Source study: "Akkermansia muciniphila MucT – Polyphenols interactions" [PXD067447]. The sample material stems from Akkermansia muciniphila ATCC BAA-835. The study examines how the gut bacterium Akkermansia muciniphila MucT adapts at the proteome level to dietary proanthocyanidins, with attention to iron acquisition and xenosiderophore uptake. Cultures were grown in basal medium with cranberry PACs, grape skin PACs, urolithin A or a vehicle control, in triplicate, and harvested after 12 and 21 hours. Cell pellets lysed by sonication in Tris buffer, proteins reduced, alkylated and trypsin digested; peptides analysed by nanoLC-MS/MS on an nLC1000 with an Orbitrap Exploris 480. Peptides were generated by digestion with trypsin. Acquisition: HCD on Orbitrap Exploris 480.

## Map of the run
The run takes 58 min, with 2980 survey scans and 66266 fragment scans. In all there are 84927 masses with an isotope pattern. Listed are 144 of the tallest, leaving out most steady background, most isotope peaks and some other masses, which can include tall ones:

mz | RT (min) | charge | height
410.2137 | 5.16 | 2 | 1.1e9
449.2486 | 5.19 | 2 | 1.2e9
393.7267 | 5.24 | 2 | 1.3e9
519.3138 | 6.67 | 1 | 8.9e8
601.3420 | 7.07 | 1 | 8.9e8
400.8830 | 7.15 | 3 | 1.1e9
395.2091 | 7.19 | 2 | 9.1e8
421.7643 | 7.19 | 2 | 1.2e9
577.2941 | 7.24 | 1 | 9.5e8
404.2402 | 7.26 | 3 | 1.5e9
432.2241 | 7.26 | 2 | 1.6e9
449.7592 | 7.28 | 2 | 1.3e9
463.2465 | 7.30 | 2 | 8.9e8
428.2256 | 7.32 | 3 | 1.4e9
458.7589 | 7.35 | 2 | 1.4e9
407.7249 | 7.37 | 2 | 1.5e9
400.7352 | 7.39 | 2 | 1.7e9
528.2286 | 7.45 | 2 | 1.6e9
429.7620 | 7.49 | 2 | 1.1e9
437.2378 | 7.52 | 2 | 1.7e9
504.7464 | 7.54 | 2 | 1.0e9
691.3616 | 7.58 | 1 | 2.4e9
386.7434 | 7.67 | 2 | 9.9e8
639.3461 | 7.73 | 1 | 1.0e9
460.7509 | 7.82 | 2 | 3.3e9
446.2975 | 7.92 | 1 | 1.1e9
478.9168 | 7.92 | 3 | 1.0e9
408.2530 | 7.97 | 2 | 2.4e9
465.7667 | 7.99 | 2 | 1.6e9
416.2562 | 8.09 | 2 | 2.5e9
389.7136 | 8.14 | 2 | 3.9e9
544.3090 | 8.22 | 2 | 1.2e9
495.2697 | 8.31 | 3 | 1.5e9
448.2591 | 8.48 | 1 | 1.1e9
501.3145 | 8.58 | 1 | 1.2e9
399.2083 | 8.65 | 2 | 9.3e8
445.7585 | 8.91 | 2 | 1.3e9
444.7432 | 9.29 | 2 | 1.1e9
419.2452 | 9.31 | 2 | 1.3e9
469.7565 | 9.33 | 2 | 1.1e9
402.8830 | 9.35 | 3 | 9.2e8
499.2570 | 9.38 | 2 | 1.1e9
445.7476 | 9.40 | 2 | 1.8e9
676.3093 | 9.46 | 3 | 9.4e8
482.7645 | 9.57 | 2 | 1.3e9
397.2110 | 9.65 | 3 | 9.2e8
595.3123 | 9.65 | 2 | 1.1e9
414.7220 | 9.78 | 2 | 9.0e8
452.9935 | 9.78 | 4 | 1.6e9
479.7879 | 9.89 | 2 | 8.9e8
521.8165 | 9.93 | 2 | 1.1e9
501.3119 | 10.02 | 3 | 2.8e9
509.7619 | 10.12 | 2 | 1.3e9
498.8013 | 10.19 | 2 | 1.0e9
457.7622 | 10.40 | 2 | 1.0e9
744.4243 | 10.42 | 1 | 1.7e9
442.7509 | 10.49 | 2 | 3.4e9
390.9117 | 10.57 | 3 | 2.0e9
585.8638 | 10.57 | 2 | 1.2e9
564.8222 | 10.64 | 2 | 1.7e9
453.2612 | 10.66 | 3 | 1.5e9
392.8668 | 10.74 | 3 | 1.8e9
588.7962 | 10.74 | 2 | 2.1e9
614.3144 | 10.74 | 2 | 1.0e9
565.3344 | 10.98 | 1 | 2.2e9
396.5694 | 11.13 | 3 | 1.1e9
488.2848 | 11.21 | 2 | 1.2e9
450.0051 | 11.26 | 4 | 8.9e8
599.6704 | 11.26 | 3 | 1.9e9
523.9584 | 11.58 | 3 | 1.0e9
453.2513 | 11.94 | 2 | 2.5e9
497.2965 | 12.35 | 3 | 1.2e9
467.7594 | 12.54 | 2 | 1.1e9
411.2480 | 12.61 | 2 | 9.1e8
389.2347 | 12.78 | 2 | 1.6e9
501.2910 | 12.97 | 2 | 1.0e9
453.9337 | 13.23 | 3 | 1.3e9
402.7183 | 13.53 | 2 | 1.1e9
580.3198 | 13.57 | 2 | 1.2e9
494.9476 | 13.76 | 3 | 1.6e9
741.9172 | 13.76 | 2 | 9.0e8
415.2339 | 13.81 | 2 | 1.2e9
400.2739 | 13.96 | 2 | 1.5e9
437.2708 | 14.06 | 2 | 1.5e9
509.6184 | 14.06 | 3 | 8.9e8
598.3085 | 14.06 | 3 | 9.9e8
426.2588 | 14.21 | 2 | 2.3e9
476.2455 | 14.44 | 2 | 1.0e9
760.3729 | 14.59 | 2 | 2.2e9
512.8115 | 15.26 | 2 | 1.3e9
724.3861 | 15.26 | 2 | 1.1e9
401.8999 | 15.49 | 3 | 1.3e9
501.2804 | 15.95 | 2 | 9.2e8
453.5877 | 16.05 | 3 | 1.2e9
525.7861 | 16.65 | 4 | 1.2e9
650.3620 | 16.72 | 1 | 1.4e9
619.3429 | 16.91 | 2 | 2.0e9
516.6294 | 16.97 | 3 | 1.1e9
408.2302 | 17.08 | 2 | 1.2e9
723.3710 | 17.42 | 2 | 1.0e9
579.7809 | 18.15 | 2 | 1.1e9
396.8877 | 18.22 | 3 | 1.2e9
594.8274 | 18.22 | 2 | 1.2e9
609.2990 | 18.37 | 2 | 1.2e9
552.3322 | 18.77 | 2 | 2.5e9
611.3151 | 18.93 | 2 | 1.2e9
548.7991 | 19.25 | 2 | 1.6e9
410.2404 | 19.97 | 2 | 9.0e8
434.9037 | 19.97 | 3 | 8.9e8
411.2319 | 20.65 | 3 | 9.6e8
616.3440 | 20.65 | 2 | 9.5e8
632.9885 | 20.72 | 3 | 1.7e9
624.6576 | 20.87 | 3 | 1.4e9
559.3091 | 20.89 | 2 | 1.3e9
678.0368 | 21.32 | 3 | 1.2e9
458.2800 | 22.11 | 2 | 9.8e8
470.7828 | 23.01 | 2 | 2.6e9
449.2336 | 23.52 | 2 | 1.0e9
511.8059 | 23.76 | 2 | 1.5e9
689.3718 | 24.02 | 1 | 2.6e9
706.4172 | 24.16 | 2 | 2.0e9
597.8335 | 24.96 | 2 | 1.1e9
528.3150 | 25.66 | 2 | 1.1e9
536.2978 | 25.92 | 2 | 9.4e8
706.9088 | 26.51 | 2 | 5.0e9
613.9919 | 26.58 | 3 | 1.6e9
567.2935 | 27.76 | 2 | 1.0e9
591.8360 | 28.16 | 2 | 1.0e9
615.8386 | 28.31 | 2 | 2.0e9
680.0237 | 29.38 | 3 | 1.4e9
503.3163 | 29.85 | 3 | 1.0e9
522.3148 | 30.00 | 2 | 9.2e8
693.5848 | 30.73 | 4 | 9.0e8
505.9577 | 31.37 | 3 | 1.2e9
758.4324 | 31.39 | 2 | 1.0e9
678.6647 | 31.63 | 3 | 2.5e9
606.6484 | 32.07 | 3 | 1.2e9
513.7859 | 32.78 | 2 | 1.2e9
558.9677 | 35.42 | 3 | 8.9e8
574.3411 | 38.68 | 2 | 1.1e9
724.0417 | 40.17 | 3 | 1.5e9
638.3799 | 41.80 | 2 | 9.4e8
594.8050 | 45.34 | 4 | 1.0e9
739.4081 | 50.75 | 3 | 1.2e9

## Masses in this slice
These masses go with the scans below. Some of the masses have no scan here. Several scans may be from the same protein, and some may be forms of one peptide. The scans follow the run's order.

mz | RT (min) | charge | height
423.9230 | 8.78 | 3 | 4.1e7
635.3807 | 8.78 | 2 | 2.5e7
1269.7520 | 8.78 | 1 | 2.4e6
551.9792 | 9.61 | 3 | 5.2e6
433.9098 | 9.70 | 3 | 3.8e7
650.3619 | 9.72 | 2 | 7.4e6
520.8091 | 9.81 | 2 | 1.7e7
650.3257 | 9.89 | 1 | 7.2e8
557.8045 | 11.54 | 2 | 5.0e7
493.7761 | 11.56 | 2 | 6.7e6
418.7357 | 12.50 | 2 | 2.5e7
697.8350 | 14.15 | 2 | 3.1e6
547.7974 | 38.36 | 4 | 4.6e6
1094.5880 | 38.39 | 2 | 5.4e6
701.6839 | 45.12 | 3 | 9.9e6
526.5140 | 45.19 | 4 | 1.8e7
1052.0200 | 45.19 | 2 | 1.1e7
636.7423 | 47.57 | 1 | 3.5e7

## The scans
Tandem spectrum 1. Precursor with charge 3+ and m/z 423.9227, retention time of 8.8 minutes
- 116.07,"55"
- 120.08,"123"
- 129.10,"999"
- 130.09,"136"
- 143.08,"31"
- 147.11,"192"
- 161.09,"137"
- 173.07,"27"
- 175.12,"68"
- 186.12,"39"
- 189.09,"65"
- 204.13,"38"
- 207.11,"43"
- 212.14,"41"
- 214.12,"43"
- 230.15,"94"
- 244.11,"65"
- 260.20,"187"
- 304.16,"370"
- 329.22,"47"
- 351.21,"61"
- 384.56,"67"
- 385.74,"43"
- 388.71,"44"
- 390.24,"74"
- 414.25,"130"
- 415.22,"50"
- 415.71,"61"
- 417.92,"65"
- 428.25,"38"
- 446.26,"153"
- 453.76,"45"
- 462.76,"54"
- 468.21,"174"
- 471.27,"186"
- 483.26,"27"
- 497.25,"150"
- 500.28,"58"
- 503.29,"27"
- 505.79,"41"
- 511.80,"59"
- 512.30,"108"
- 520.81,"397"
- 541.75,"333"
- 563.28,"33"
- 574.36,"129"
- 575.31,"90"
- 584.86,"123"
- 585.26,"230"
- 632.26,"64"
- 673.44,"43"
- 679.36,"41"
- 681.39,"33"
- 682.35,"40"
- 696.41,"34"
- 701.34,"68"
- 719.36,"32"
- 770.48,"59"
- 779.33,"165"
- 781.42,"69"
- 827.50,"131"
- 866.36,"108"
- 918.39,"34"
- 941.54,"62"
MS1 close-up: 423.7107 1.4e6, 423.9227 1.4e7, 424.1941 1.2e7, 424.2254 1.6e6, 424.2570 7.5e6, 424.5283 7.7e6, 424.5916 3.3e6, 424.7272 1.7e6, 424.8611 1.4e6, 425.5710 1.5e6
Peaks accounted for:
- 147.11: y1 +K
- 260.20: y2 +L
- 446.26: y4 +GE
- 574.36: y5 +K
- 770.48: y7 +PV
- 385.74: y7 2+
- 827.50: y8 +G
- 414.25: y8 2+
- 941.54: y9 +N
- 471.27: y9 2+
- 520.81: y10 2+ +V
- 584.86: y11 2+ +K
- 390.24: y11 3+
- 230.15: b2 +TK
- 329.22: b3 +V
- 500.28: b5 +NG
- 696.41: b7 +PV
- 505.79: b10 2+ +KGE
- 129.10: y1-H2O
- 130.09: y1-NH3
- 428.25: y4-H2O
- 462.76: y9-NH3 2+
- 511.80: y10-H2O 2+
- 512.30: y10-NH3 2+
- 212.14: b2-H2O
- 417.92: p-H2O 3+
Putative IDs:
- TKVNGPVKGELK [high, 99%]
Source protein: Beta-galactosidase (Amuc_1686, B2UM60)

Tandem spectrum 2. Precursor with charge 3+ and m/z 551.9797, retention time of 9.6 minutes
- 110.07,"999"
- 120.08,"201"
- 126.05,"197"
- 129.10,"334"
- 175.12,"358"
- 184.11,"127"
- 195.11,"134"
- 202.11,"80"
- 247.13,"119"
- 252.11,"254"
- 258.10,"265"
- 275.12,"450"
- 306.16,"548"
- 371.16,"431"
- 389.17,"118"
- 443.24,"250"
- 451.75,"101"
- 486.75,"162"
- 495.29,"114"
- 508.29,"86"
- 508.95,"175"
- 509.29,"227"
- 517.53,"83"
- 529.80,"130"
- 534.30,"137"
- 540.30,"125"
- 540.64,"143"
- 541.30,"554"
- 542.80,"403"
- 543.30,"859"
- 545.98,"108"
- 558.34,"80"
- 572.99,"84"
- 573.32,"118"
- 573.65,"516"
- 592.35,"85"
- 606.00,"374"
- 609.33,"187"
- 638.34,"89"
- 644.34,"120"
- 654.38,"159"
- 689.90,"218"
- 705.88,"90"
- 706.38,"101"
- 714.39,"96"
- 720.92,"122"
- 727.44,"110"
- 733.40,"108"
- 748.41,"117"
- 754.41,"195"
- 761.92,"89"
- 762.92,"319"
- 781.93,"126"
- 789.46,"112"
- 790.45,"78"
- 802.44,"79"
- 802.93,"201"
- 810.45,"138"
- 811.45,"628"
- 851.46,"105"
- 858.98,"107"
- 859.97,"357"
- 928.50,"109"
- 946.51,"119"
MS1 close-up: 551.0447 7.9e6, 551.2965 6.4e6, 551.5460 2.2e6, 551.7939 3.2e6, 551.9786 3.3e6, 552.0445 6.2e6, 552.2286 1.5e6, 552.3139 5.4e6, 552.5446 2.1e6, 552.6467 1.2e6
Peaks accounted for:
- 175.12: y1 +R
- 558.34: y5
- 654.38: y11 2+
- 689.90: y12 2+ +A
- 541.30: y5-NH3
- 790.45: y14-NH3 2+
- 545.98: p-H2O 3+
- 110.07: immonium H
- 120.08: immonium F
Putative IDs:
- GAFANLEKHKGKTPR [fairly high, 90%]
Source protein: Beta-galactosidase (Amuc_1686, B2UM60)

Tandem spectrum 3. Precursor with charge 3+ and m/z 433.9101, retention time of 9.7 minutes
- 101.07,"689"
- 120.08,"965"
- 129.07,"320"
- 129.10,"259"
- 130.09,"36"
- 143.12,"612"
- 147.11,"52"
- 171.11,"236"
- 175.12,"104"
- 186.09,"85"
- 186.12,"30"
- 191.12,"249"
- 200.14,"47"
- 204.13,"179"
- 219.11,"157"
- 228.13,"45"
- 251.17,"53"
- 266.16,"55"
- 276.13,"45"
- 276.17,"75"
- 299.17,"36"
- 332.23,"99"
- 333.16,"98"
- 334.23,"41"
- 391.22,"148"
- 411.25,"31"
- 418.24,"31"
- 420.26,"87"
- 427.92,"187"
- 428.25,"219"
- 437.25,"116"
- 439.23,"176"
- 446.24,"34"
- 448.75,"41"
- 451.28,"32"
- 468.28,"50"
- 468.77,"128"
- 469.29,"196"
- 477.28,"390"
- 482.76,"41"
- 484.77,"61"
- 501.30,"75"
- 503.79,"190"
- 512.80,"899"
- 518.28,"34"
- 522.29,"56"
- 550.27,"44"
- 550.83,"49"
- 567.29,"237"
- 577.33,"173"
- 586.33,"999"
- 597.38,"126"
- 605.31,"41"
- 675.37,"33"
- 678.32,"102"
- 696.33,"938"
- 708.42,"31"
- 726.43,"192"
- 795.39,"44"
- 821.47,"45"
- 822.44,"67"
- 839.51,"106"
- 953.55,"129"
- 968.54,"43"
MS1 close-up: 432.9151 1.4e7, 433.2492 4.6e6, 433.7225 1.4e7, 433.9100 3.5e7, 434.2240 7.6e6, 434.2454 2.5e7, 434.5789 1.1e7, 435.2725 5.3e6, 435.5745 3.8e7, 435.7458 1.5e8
Against scan 2, this peptide measures about 354.21 Da lighter. Moved by the same mass, divided by the ion's charge: that scan's y5 to 204.13 (y2 here), y11 2+ to 477.28 (y8 2+ here), y12 2+ to 512.80 (y9 2+ here).
Peaks accounted for:
- 147.11: y1 +K
- 204.13: y2 +G
- 332.23: y3 +K
- 469.29: y4 +H
- 597.38: y5 +K
- 726.43: y6 +E
- 839.51: y7 +L
- 420.26: y7 2+
- 953.55: y8 +N
- 477.28: y8 2+
- 512.80: y9 2+ +A
- 586.33: y10 2+ +F
- 391.22: y10 3+
- 129.07: b2 +GA
- 276.13: b3 +F
- 129.10: y1-H2O
- 130.09: y1-NH3
- 186.12: y2-H2O
- 451.28: y4-H2O
- 708.42: y6-H2O
- 468.28: y8-H2O 2+
- 468.77: y8-NH3 2+
- 503.79: y9-H2O 2+
- 577.33: y10-H2O 2+
- 101.07: a2
- 186.09: int. AN
- 191.12: int. AF-CO
- 200.14: int. NL-CO
- 219.11: int. AF
- 228.13: int. NL
- 266.16: int. KH
- 299.17: int. ANL
- 333.16: int. FAN
- 446.24: int. FANL
- 120.08: immonium F
Putative IDs:
- GAFANLEKHKGK [high, 99%]
Source protein: Beta-galactosidase (Amuc_1686, B2UM60)
Likely interfering peptide: AVEQYTR, charge 2, m/z 433.72; its peaks: b2 171.11, y1 175.12, y2 276.17, y3 439.23, y4 567.29, y5 696.33, y6 795.39

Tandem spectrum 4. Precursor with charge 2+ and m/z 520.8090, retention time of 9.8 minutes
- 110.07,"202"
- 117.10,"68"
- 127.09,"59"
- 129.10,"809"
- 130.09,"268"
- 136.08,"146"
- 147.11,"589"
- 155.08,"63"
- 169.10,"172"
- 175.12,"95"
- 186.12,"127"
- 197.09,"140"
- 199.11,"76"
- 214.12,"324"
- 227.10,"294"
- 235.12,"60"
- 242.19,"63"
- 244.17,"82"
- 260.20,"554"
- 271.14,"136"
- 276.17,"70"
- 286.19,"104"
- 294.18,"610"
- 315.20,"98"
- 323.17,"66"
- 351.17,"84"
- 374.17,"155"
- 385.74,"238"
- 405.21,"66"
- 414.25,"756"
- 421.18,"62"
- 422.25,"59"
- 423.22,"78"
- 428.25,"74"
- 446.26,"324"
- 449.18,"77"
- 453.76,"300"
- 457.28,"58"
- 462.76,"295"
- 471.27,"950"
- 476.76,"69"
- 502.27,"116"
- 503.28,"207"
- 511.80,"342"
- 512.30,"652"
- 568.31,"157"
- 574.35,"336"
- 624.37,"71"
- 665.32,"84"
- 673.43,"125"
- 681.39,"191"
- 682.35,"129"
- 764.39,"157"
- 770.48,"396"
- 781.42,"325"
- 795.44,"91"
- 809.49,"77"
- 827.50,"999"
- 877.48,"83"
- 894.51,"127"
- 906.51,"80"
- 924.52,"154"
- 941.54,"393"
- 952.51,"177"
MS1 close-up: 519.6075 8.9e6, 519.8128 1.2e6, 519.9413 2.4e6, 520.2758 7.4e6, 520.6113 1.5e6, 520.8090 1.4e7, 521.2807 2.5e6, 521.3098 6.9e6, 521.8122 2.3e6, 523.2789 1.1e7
Relative to scan 1, the neutral mass is about 229.14 Da lighter. Shared peaks include that scan's y4, y5, y7, y7 2+, y8, y8 2+, y9 and y9 2+. Moved by the same mass: scan 1's b5 to 271.14 (b3 here).
Peaks accounted for:
- 147.11: y1 +K
- 260.20: y2 +L
- 446.26: y4 +GE
- 574.35: y5 +K
- 673.43: y6 +V
- 770.48: y7 +P
- 385.74: y7 2+
- 827.50: y8 +G
- 414.25: y8 2+
- 941.54: y9 +N
- 471.27: y9 2+
- 214.12: b2 +VN
- 271.14: b3 +G
- 781.42: b8
- 894.51: b9 +L
- 129.10: y1-H2O
- 130.09: y1-NH3
- 242.19: y2-H2O
- 428.25: y4-H2O
- 809.49: y8-H2O
- 924.52: y9-NH3
- 462.76: y9-NH3 2+
- 197.09: b2-NH3
- 351.17: b4-NH3
- 764.39: b8-NH3
- 877.48: b9-NH3
- 186.12: a2
- 512.30: p-NH3 2+
- 127.09: int. GP-CO
- 155.08: int. GP
- 624.37: int. PVKGEL
Putative IDs:
- VNGPVKGELK [high, 99%]
Source protein: Beta-galactosidase (Amuc_1686, B2UM60)

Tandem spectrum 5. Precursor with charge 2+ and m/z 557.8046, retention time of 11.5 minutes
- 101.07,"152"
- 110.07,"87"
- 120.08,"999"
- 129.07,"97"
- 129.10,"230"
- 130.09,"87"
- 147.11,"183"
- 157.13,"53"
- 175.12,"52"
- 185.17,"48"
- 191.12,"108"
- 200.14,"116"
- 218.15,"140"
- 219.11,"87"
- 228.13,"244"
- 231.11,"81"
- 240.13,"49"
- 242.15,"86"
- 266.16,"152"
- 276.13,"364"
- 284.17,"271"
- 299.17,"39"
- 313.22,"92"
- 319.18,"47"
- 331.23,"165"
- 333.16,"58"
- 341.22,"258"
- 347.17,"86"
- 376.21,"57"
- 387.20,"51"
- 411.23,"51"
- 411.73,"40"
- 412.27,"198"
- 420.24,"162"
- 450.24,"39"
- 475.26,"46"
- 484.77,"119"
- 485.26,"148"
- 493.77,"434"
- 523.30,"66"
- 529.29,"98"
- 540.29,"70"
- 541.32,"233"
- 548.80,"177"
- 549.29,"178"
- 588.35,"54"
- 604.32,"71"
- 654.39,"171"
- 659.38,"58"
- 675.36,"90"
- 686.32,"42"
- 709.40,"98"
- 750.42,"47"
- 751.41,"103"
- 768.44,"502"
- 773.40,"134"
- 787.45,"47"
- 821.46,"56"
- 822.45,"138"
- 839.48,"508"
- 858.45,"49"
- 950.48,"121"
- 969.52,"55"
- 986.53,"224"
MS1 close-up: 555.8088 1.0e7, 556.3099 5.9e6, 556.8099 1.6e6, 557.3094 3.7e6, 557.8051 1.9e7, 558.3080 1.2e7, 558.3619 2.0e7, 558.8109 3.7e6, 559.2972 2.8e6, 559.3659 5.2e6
Compared with scan 3, this peptide measures about 185.11 Da lighter. Recurring here: that scan's b2, b3 and y1. Moved by the same mass, divided by the ion's charge: that scan's y4 to 284.17 (y2 here), y5 to 412.27 (y3 here), y7 to 654.39 (y5 here), y8 to 768.44 (y6 here), y9 2+ to 420.24 (y7 2+ here).
Peaks accounted for:
- 147.11: y1 +K
- 284.17: y2 +H
- 412.27: y3 +K
- 654.39: y5 +LE
- 768.44: y6 +N
- 839.48: y7 +A
- 420.24: y7 2+
- 986.53: y8 +F
- 493.77: y8 2+
- 529.29: y9 2+ +A
- 129.07: b2 +GA
- 276.13: b3 +F
- 347.17: b4 +A
- 129.10: y1-H2O
- 130.09: y1-NH3
- 266.16: y2-H2O
- 523.30: y4-H2O
- 750.42: y6-H2O
- 751.41: y6-NH3
- 376.21: y6-NH3 2+
- 821.46: y7-H2O
- 822.45: y7-NH3
- 411.23: y7-H2O 2+
- 411.73: y7-NH3 2+
- 969.52: y8-NH3
- 484.77: y8-H2O 2+
- 485.26: y8-NH3 2+
- 686.32: b7-NH3
- 950.48: b9-H2O
- 101.07: a2
- 319.18: a4
- 548.80: p-H2O 2+
- 549.29: p-NH3 2+
- 191.12: int. AF-CO
- 200.14: int. NL-CO
- 219.11: int. AF
- 228.13: int. NL
- 299.17: int. ANL
- 333.16: int. FAN
- 110.07: immonium H
- 120.08: immonium F
Putative IDs:
- GAFANLEKHK [high, 99%]
Source protein: Beta-galactosidase (Amuc_1686, B2UM60)

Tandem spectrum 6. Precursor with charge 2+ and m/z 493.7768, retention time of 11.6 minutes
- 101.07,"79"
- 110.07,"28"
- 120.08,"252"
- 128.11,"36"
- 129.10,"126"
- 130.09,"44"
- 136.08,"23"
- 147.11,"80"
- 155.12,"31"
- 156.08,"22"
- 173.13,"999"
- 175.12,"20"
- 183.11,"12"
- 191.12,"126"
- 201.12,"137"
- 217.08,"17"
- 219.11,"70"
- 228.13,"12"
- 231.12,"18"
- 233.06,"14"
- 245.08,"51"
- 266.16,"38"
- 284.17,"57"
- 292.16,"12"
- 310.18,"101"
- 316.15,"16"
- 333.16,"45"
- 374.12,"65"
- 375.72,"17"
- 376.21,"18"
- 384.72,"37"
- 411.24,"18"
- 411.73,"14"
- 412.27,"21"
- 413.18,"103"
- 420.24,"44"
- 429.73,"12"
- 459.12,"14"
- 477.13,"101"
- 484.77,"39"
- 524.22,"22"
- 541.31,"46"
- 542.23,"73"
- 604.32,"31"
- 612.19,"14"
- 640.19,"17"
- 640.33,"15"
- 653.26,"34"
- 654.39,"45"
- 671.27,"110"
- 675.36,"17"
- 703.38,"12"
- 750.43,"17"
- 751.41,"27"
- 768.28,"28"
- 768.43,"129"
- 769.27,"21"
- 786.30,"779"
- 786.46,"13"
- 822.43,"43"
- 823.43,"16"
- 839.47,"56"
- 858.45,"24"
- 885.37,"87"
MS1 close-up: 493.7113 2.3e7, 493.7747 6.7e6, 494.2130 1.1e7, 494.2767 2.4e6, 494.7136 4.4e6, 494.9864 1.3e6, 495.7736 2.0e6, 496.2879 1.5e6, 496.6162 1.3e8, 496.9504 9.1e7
Against scan 5, the neutral mass is about 128.06 Da lighter. The two peak together, so the shorter may have broken off the longer in the ion source. Recurring here: scan 5's y1, y2, y3, y5, y6, y7 and y7 2+. Moved by the same mass: scan 5's b4 to 219.11 (b2 here).
Peaks accounted for:
- 147.11: y1 +K
- 284.17: y2 +H
- 412.27: y3 +K
- 541.31: y4 +E
- 654.39: y5 +L
- 768.43: y6 +N
- 384.72: y6 2+
- 839.47: y7 +A
- 420.24: y7 2+
- 219.11: b2 +FA
- 333.16: b3 +N
- 703.38: b6 +LEK
- 129.10: y1-H2O
- 130.09: y1-NH3
- 266.16: y2-H2O
- 750.43: y6-H2O
- 751.41: y6-NH3
- 375.72: y6-H2O 2+
- 376.21: y6-NH3 2+
- 411.24: y7-H2O 2+
- 411.73: y7-NH3 2+
- 191.12: a2
- 484.77: p-H2O 2+
- 110.07: immonium H
- 120.08: immonium F
Putative IDs:
- FANLEKHK [high, 99%]
Source protein: Beta-galactosidase (Amuc_1686, B2UM60)

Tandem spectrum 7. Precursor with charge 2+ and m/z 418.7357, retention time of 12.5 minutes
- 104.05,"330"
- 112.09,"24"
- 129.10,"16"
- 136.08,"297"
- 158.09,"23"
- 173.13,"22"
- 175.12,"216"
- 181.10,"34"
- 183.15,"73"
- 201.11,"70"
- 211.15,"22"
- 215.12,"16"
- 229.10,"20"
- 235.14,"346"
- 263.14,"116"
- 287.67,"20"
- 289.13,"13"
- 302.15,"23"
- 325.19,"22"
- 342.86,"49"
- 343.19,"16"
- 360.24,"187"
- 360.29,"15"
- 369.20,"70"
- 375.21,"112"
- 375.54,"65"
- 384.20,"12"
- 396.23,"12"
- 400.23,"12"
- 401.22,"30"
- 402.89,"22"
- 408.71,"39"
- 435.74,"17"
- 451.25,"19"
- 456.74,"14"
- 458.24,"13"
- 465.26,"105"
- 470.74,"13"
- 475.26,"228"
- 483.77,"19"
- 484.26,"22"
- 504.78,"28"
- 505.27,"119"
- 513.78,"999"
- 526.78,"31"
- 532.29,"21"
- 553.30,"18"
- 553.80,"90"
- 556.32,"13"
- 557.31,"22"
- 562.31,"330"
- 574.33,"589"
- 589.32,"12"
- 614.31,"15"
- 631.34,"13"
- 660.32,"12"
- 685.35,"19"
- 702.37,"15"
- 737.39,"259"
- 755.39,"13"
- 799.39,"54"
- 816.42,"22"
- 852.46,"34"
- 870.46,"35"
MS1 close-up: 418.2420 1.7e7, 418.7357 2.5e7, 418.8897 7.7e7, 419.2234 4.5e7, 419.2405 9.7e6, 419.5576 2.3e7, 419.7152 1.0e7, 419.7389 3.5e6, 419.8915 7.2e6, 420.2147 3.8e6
Peaks accounted for:
- 175.12: y1 +R
- 360.24: y3 +GK
- 475.26: y4 +D
- 574.33: y5 +V
- 287.67: y5 2+
- 737.39: y6 +Y
- 369.20: y6 2+
- 263.14: b2 +VY
- 158.09: y1-NH3
- 458.24: y4-NH3
- 556.32: y5-H2O
- 557.31: y5-NH3
- 235.14: a2
- 112.09: immonium R-NH3
- 136.08: immonium Y
Putative IDs:
- VYVDGKR [high, 99%]
Source protein: Beta-galactosidase (Amuc_1686, B2UM60)

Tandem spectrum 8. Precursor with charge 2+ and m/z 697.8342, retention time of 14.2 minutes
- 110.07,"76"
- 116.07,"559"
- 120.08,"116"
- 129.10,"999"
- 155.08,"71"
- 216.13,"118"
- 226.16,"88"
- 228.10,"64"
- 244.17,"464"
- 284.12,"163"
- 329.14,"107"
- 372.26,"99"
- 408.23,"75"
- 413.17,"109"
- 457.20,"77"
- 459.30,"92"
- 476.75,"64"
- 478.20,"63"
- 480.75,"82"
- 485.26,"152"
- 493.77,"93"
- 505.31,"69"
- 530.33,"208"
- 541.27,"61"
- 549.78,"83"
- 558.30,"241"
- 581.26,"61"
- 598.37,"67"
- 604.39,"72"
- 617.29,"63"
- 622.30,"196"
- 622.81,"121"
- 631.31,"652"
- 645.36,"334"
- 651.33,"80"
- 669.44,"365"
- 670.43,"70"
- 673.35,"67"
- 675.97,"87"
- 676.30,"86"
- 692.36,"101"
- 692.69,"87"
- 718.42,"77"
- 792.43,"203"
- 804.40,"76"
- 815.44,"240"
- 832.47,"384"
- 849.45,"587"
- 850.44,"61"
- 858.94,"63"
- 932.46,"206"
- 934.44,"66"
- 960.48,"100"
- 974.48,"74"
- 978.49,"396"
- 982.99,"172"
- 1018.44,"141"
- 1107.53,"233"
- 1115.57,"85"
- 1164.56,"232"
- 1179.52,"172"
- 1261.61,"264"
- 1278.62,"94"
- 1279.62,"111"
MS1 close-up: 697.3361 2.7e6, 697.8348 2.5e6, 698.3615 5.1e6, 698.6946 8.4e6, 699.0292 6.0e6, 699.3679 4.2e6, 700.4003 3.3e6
Peaks accounted for:
- 645.36: y5
- 792.43: y6 +F
- 849.45: y7 +G
- 978.49: y8 +E
- 129.10: y1-H2O
- 960.48: y8-H2O
- 480.75: y8-H2O 2+
- 120.08: immonium F
Putative IDs:
- NGGSTEGFNRDLK [fairly high, 90%]
Source protein: Beta-galactosidase (Amuc_1686, B2UM60)
Likely interfering peptide: KTFKVNNPGEEGFDASKPK, charge 3, m/z 698.36; its peaks: y2 244.17, y3 372.26, b4 505.31, y5 530.33, b5 604.39, b6 718.42, b7 832.47, y10 1107.53, y11 1164.56, y12 1261.61

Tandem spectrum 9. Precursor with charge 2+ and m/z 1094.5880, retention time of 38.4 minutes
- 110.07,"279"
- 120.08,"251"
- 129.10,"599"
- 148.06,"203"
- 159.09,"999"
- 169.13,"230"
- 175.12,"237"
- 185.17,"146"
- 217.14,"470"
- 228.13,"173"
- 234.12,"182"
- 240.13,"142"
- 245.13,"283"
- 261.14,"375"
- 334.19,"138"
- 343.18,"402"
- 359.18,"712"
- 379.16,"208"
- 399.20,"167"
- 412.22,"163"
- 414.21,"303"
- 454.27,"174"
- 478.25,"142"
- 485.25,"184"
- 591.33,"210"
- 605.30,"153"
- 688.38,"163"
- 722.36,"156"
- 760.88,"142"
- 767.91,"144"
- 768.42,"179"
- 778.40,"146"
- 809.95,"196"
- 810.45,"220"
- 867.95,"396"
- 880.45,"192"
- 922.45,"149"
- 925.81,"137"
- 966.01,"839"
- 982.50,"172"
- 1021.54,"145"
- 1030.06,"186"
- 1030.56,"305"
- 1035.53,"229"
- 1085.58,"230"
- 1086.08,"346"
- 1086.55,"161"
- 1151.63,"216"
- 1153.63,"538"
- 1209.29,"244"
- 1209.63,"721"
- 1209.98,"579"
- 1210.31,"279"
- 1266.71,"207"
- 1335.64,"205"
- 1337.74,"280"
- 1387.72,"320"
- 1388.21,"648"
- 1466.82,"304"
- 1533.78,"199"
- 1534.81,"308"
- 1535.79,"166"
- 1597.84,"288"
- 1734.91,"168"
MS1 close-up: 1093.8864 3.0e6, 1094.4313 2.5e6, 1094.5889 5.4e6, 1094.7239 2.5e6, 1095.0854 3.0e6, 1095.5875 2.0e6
Peaks accounted for:
- 175.12: y1 +R
- 1153.63: y10
- 1266.71: y11 +L
- 1337.74: y12 +A
- 1466.82: y13 +E
- 1597.84: y14 +M
- 1734.91: y15 +H
- 867.95: y15 2+
- 966.01: y17 2+ +PV
- 454.27: b4
- 591.33: b5 +H
- 722.36: b6 +M
- 922.45: b8 +EA
- 1035.53: b9 +L
- 1021.54: y18-H2O 2+
- 240.13: b2-H2O
- 1085.58: p-H2O 2+
- 1086.08: p-NH3 2+
- 334.19: int. PVH
- 110.07: immonium H
- 120.08: immonium F
Putative IDs:
- KEPVHMEALGQSLGFILYR [fairly high, 90%]
Source protein: Beta-galactosidase (Amuc_1686, B2UM60)

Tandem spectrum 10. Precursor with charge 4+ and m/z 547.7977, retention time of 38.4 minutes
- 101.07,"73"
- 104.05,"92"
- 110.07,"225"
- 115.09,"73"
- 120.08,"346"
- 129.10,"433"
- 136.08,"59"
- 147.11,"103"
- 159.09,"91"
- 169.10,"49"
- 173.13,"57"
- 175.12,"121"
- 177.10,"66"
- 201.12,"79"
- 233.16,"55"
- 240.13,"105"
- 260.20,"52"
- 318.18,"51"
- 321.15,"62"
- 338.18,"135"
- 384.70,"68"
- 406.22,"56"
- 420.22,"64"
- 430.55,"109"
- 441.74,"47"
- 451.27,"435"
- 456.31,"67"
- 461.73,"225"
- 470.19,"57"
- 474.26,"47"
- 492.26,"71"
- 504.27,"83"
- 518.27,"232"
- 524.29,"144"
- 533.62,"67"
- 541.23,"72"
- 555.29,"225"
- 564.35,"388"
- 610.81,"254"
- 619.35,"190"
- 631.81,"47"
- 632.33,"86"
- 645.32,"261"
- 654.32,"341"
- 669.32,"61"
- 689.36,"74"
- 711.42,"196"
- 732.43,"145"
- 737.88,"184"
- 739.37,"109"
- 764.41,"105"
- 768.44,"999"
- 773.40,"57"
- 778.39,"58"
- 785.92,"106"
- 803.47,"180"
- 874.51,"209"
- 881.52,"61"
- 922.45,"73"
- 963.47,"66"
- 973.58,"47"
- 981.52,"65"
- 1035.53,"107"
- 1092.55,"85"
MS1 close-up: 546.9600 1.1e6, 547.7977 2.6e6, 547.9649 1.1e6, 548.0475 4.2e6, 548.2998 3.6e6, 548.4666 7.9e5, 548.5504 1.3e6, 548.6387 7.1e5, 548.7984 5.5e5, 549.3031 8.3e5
The same neutral mass as scan 9, in a different charge state and at about the same time. The peaks in common include that scan's b8, b9 and y1.
Peaks accounted for:
- 175.12: y1 +R
- 338.18: y2 +Y
- 451.27: y3 +L
- 564.35: y4 +I
- 711.42: y5 +F
- 768.44: y6 +G
- 881.52: y7 +L
- 922.45: b8
- 461.73: b8 2+
- 1035.53: b9 +L
- 518.27: b9 2+
- 1092.55: b10 +G
- 610.81: b11 2+ +Q
- 654.32: b12 2+ +S
- 739.37: b14 2+ +LG
- 321.15: y2-NH3
- 240.13: b2-H2O
- 169.10: b3-H2O 2+
- 645.32: b12-H2O 2+
- 173.13: int. SL-CO
- 201.12: int. SL
- 101.07: immonium Q
- 104.05: immonium M
- 110.07: immonium H
- 120.08: immonium F
- 136.08: immonium Y
Putative IDs:
- KEPVHMEALGQSLGFILYR [high, 99%]
Source protein: Beta-galactosidase (Amuc_1686, B2UM60)

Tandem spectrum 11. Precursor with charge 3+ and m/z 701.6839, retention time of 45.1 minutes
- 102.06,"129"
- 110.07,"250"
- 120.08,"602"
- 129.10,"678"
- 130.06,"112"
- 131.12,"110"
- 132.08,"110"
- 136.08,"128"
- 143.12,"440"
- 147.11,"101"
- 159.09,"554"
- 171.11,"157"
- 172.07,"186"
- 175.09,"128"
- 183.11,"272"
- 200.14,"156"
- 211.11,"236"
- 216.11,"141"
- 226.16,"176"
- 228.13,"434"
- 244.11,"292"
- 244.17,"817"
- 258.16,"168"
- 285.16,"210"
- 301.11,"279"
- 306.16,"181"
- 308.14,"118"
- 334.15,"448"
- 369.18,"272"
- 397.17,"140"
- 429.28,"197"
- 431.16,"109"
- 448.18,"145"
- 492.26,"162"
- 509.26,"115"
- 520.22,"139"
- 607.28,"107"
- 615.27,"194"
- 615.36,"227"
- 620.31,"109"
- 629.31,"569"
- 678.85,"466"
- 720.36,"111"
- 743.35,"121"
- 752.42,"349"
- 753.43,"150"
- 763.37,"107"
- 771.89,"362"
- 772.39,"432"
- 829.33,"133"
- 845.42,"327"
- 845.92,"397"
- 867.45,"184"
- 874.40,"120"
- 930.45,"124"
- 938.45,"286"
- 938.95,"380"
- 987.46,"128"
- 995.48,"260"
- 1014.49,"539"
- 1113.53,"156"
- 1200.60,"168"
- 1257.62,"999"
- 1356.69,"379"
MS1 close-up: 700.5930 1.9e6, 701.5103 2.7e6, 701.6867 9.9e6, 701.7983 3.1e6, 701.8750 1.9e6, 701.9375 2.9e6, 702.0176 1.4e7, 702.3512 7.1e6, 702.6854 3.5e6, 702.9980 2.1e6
Peaks accounted for:
- 147.11: y1 +K
- 244.17: y2 +P
- 429.28: y4 +GK
- 615.36: y5 +W
- 752.42: y6 +H
- 867.45: y7 +D
- 1200.60: y9 +WF
- 1257.62: y10 +G
- 629.31: y10 2+
- 1356.69: y11 +V
- 678.85: y11 2+
- 771.89: y12 2+ +W
- 845.42: y13 2+ +F
- 938.45: y15 2+ +GE
- 995.48: y16 2+ +N
- 228.13: b2 +IN
- 285.16: b3 +G
- 129.10: y1-H2O
- 226.16: y2-H2O
- 620.31: y10-H2O 2+
- 763.37: y12-NH3 2+
- 211.11: b2-NH3
- 397.17: b4-NH3
- 200.14: a2
- 172.07: int. NG
- 216.11: int. GW-CO
- 244.11: int. GW
- 301.11: int. NGE
- 448.18: int. NGEF
- 509.26: int. HWGK
- 520.22: int. GEFW
- 102.06: immonium E
- 110.07: immonium H
- 120.08: immonium F
- 159.09: immonium W
- 772.39: y12 2+ M+1
- 845.92: y13 2+ M+1
- 938.95: y15 2+ M+1
Putative IDs:
- INGEFWVGWFDHWGKPK [high, 99%]
Source protein: Beta-galactosidase (Amuc_1686, B2UM60)

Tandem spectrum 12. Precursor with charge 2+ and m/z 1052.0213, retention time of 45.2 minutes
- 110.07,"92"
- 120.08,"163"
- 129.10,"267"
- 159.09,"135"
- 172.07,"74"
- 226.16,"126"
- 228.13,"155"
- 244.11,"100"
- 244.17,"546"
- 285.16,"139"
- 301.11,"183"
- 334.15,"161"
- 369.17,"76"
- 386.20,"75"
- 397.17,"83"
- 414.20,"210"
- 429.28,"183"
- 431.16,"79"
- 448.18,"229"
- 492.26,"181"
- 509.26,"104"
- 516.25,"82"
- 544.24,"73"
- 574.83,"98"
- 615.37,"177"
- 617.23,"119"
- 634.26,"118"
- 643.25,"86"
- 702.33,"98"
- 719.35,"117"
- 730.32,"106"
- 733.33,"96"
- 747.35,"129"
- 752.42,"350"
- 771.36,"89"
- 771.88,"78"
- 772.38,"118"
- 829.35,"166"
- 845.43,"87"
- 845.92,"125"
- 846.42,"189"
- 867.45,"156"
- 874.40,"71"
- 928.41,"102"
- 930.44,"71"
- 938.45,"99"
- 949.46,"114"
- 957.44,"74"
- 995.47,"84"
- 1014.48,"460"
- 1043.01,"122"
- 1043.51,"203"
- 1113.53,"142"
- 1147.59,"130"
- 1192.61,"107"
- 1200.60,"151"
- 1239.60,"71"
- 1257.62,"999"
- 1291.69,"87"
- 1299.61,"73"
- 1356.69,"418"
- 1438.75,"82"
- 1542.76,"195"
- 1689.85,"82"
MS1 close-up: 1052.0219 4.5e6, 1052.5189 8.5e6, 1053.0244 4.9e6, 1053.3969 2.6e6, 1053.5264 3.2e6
Same neutral mass as scan 11, in a different charge state and at about the same time. Recurring here: scan 11's y7, y9, y10, y11, y12 2+, y13 2+, y15 2+ and y16 2+.
Peaks accounted for:
- 244.17: y2 +PK
- 429.28: y4 +GK
- 752.42: y6 +HW
- 867.45: y7 +D
- 1200.60: y9 +WF
- 1257.62: y10 +G
- 1356.69: y11 +V
- 1542.76: y12 +W
- 771.88: y12 2+
- 1689.85: y13 +F
- 845.43: y13 2+
- 938.45: y15 2+ +GE
- 995.47: y16 2+ +N
- 228.13: b2 +IN
- 285.16: b3 +G
- 414.20: b4 +E
- 747.35: b6 +FW
- 846.42: b7 +V
- 930.44: b15 2+
- 129.10: y1-H2O
- 226.16: y2-H2O
- 1239.60: y10-H2O
- 397.17: b4-NH3
- 544.24: b5-NH3
- 730.32: b6-NH3
- 386.20: a4
- 719.35: a6
- 1043.01: p-H2O 2+
- 1043.51: p-NH3 2+
- 172.07: int. NG
- 301.11: int. NGE
- 448.18: int. NGEF
- 509.26: int. HWGK
- 110.07: immonium H
- 120.08: immonium F
- 159.09: immonium W
- 772.38: y12 2+ M+1
- 845.92: y13 2+ M+1
Putative IDs:
- INGEFWVGWFDHWGKPK [high, 99%]
Source protein: Beta-galactosidase (Amuc_1686, B2UM60)

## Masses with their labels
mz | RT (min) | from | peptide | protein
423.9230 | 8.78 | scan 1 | TKVNGPVKGELK | Beta-galactosidase (B2UM60)
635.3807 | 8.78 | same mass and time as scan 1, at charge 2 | TKVNGPVKGELK | Beta-galactosidase (B2UM60)
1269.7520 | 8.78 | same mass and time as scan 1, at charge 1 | TKVNGPVKGELK | Beta-galactosidase (B2UM60)
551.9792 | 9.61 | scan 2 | GAFANLEKHKGKTPR | Beta-galactosidase (B2UM60)
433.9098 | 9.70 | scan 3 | GAFANLEKHKGK | Beta-galactosidase (B2UM60)
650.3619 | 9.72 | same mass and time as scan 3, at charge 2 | GAFANLEKHKGK | Beta-galactosidase (B2UM60)
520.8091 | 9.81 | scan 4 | VNGPVKGELK | Beta-galactosidase (B2UM60)
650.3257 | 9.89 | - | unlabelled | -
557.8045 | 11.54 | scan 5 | GAFANLEKHK | Beta-galactosidase (B2UM60)
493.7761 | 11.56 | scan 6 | FANLEKHK | Beta-galactosidase (B2UM60)
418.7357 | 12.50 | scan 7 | VYVDGKR | Beta-galactosidase (B2UM60)
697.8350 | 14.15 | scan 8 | NGGSTEGFNRDLK | Beta-galactosidase (B2UM60)
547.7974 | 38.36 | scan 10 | KEPVHMEALGQSLGFILYR | Beta-galactosidase (B2UM60)
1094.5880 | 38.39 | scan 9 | KEPVHMEALGQSLGFILYR | Beta-galactosidase (B2UM60)
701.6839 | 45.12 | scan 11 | INGEFWVGWFDHWGKPK | Beta-galactosidase (B2UM60)
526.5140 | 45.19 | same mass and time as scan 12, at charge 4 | INGEFWVGWFDHWGKPK | Beta-galactosidase (B2UM60)
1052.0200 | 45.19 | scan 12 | INGEFWVGWFDHWGKPK | Beta-galactosidase (B2UM60)
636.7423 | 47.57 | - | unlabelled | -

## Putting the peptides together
- Scans 1, 2, 3, 4, 5, 6, 7, 8, 9, 10, 11 and 12: 10 peptides of Beta-galactosidase (Amuc_1686, B2UM60). These scans cover residues 246-290, 396-426 and 436-442 of its 780 residues.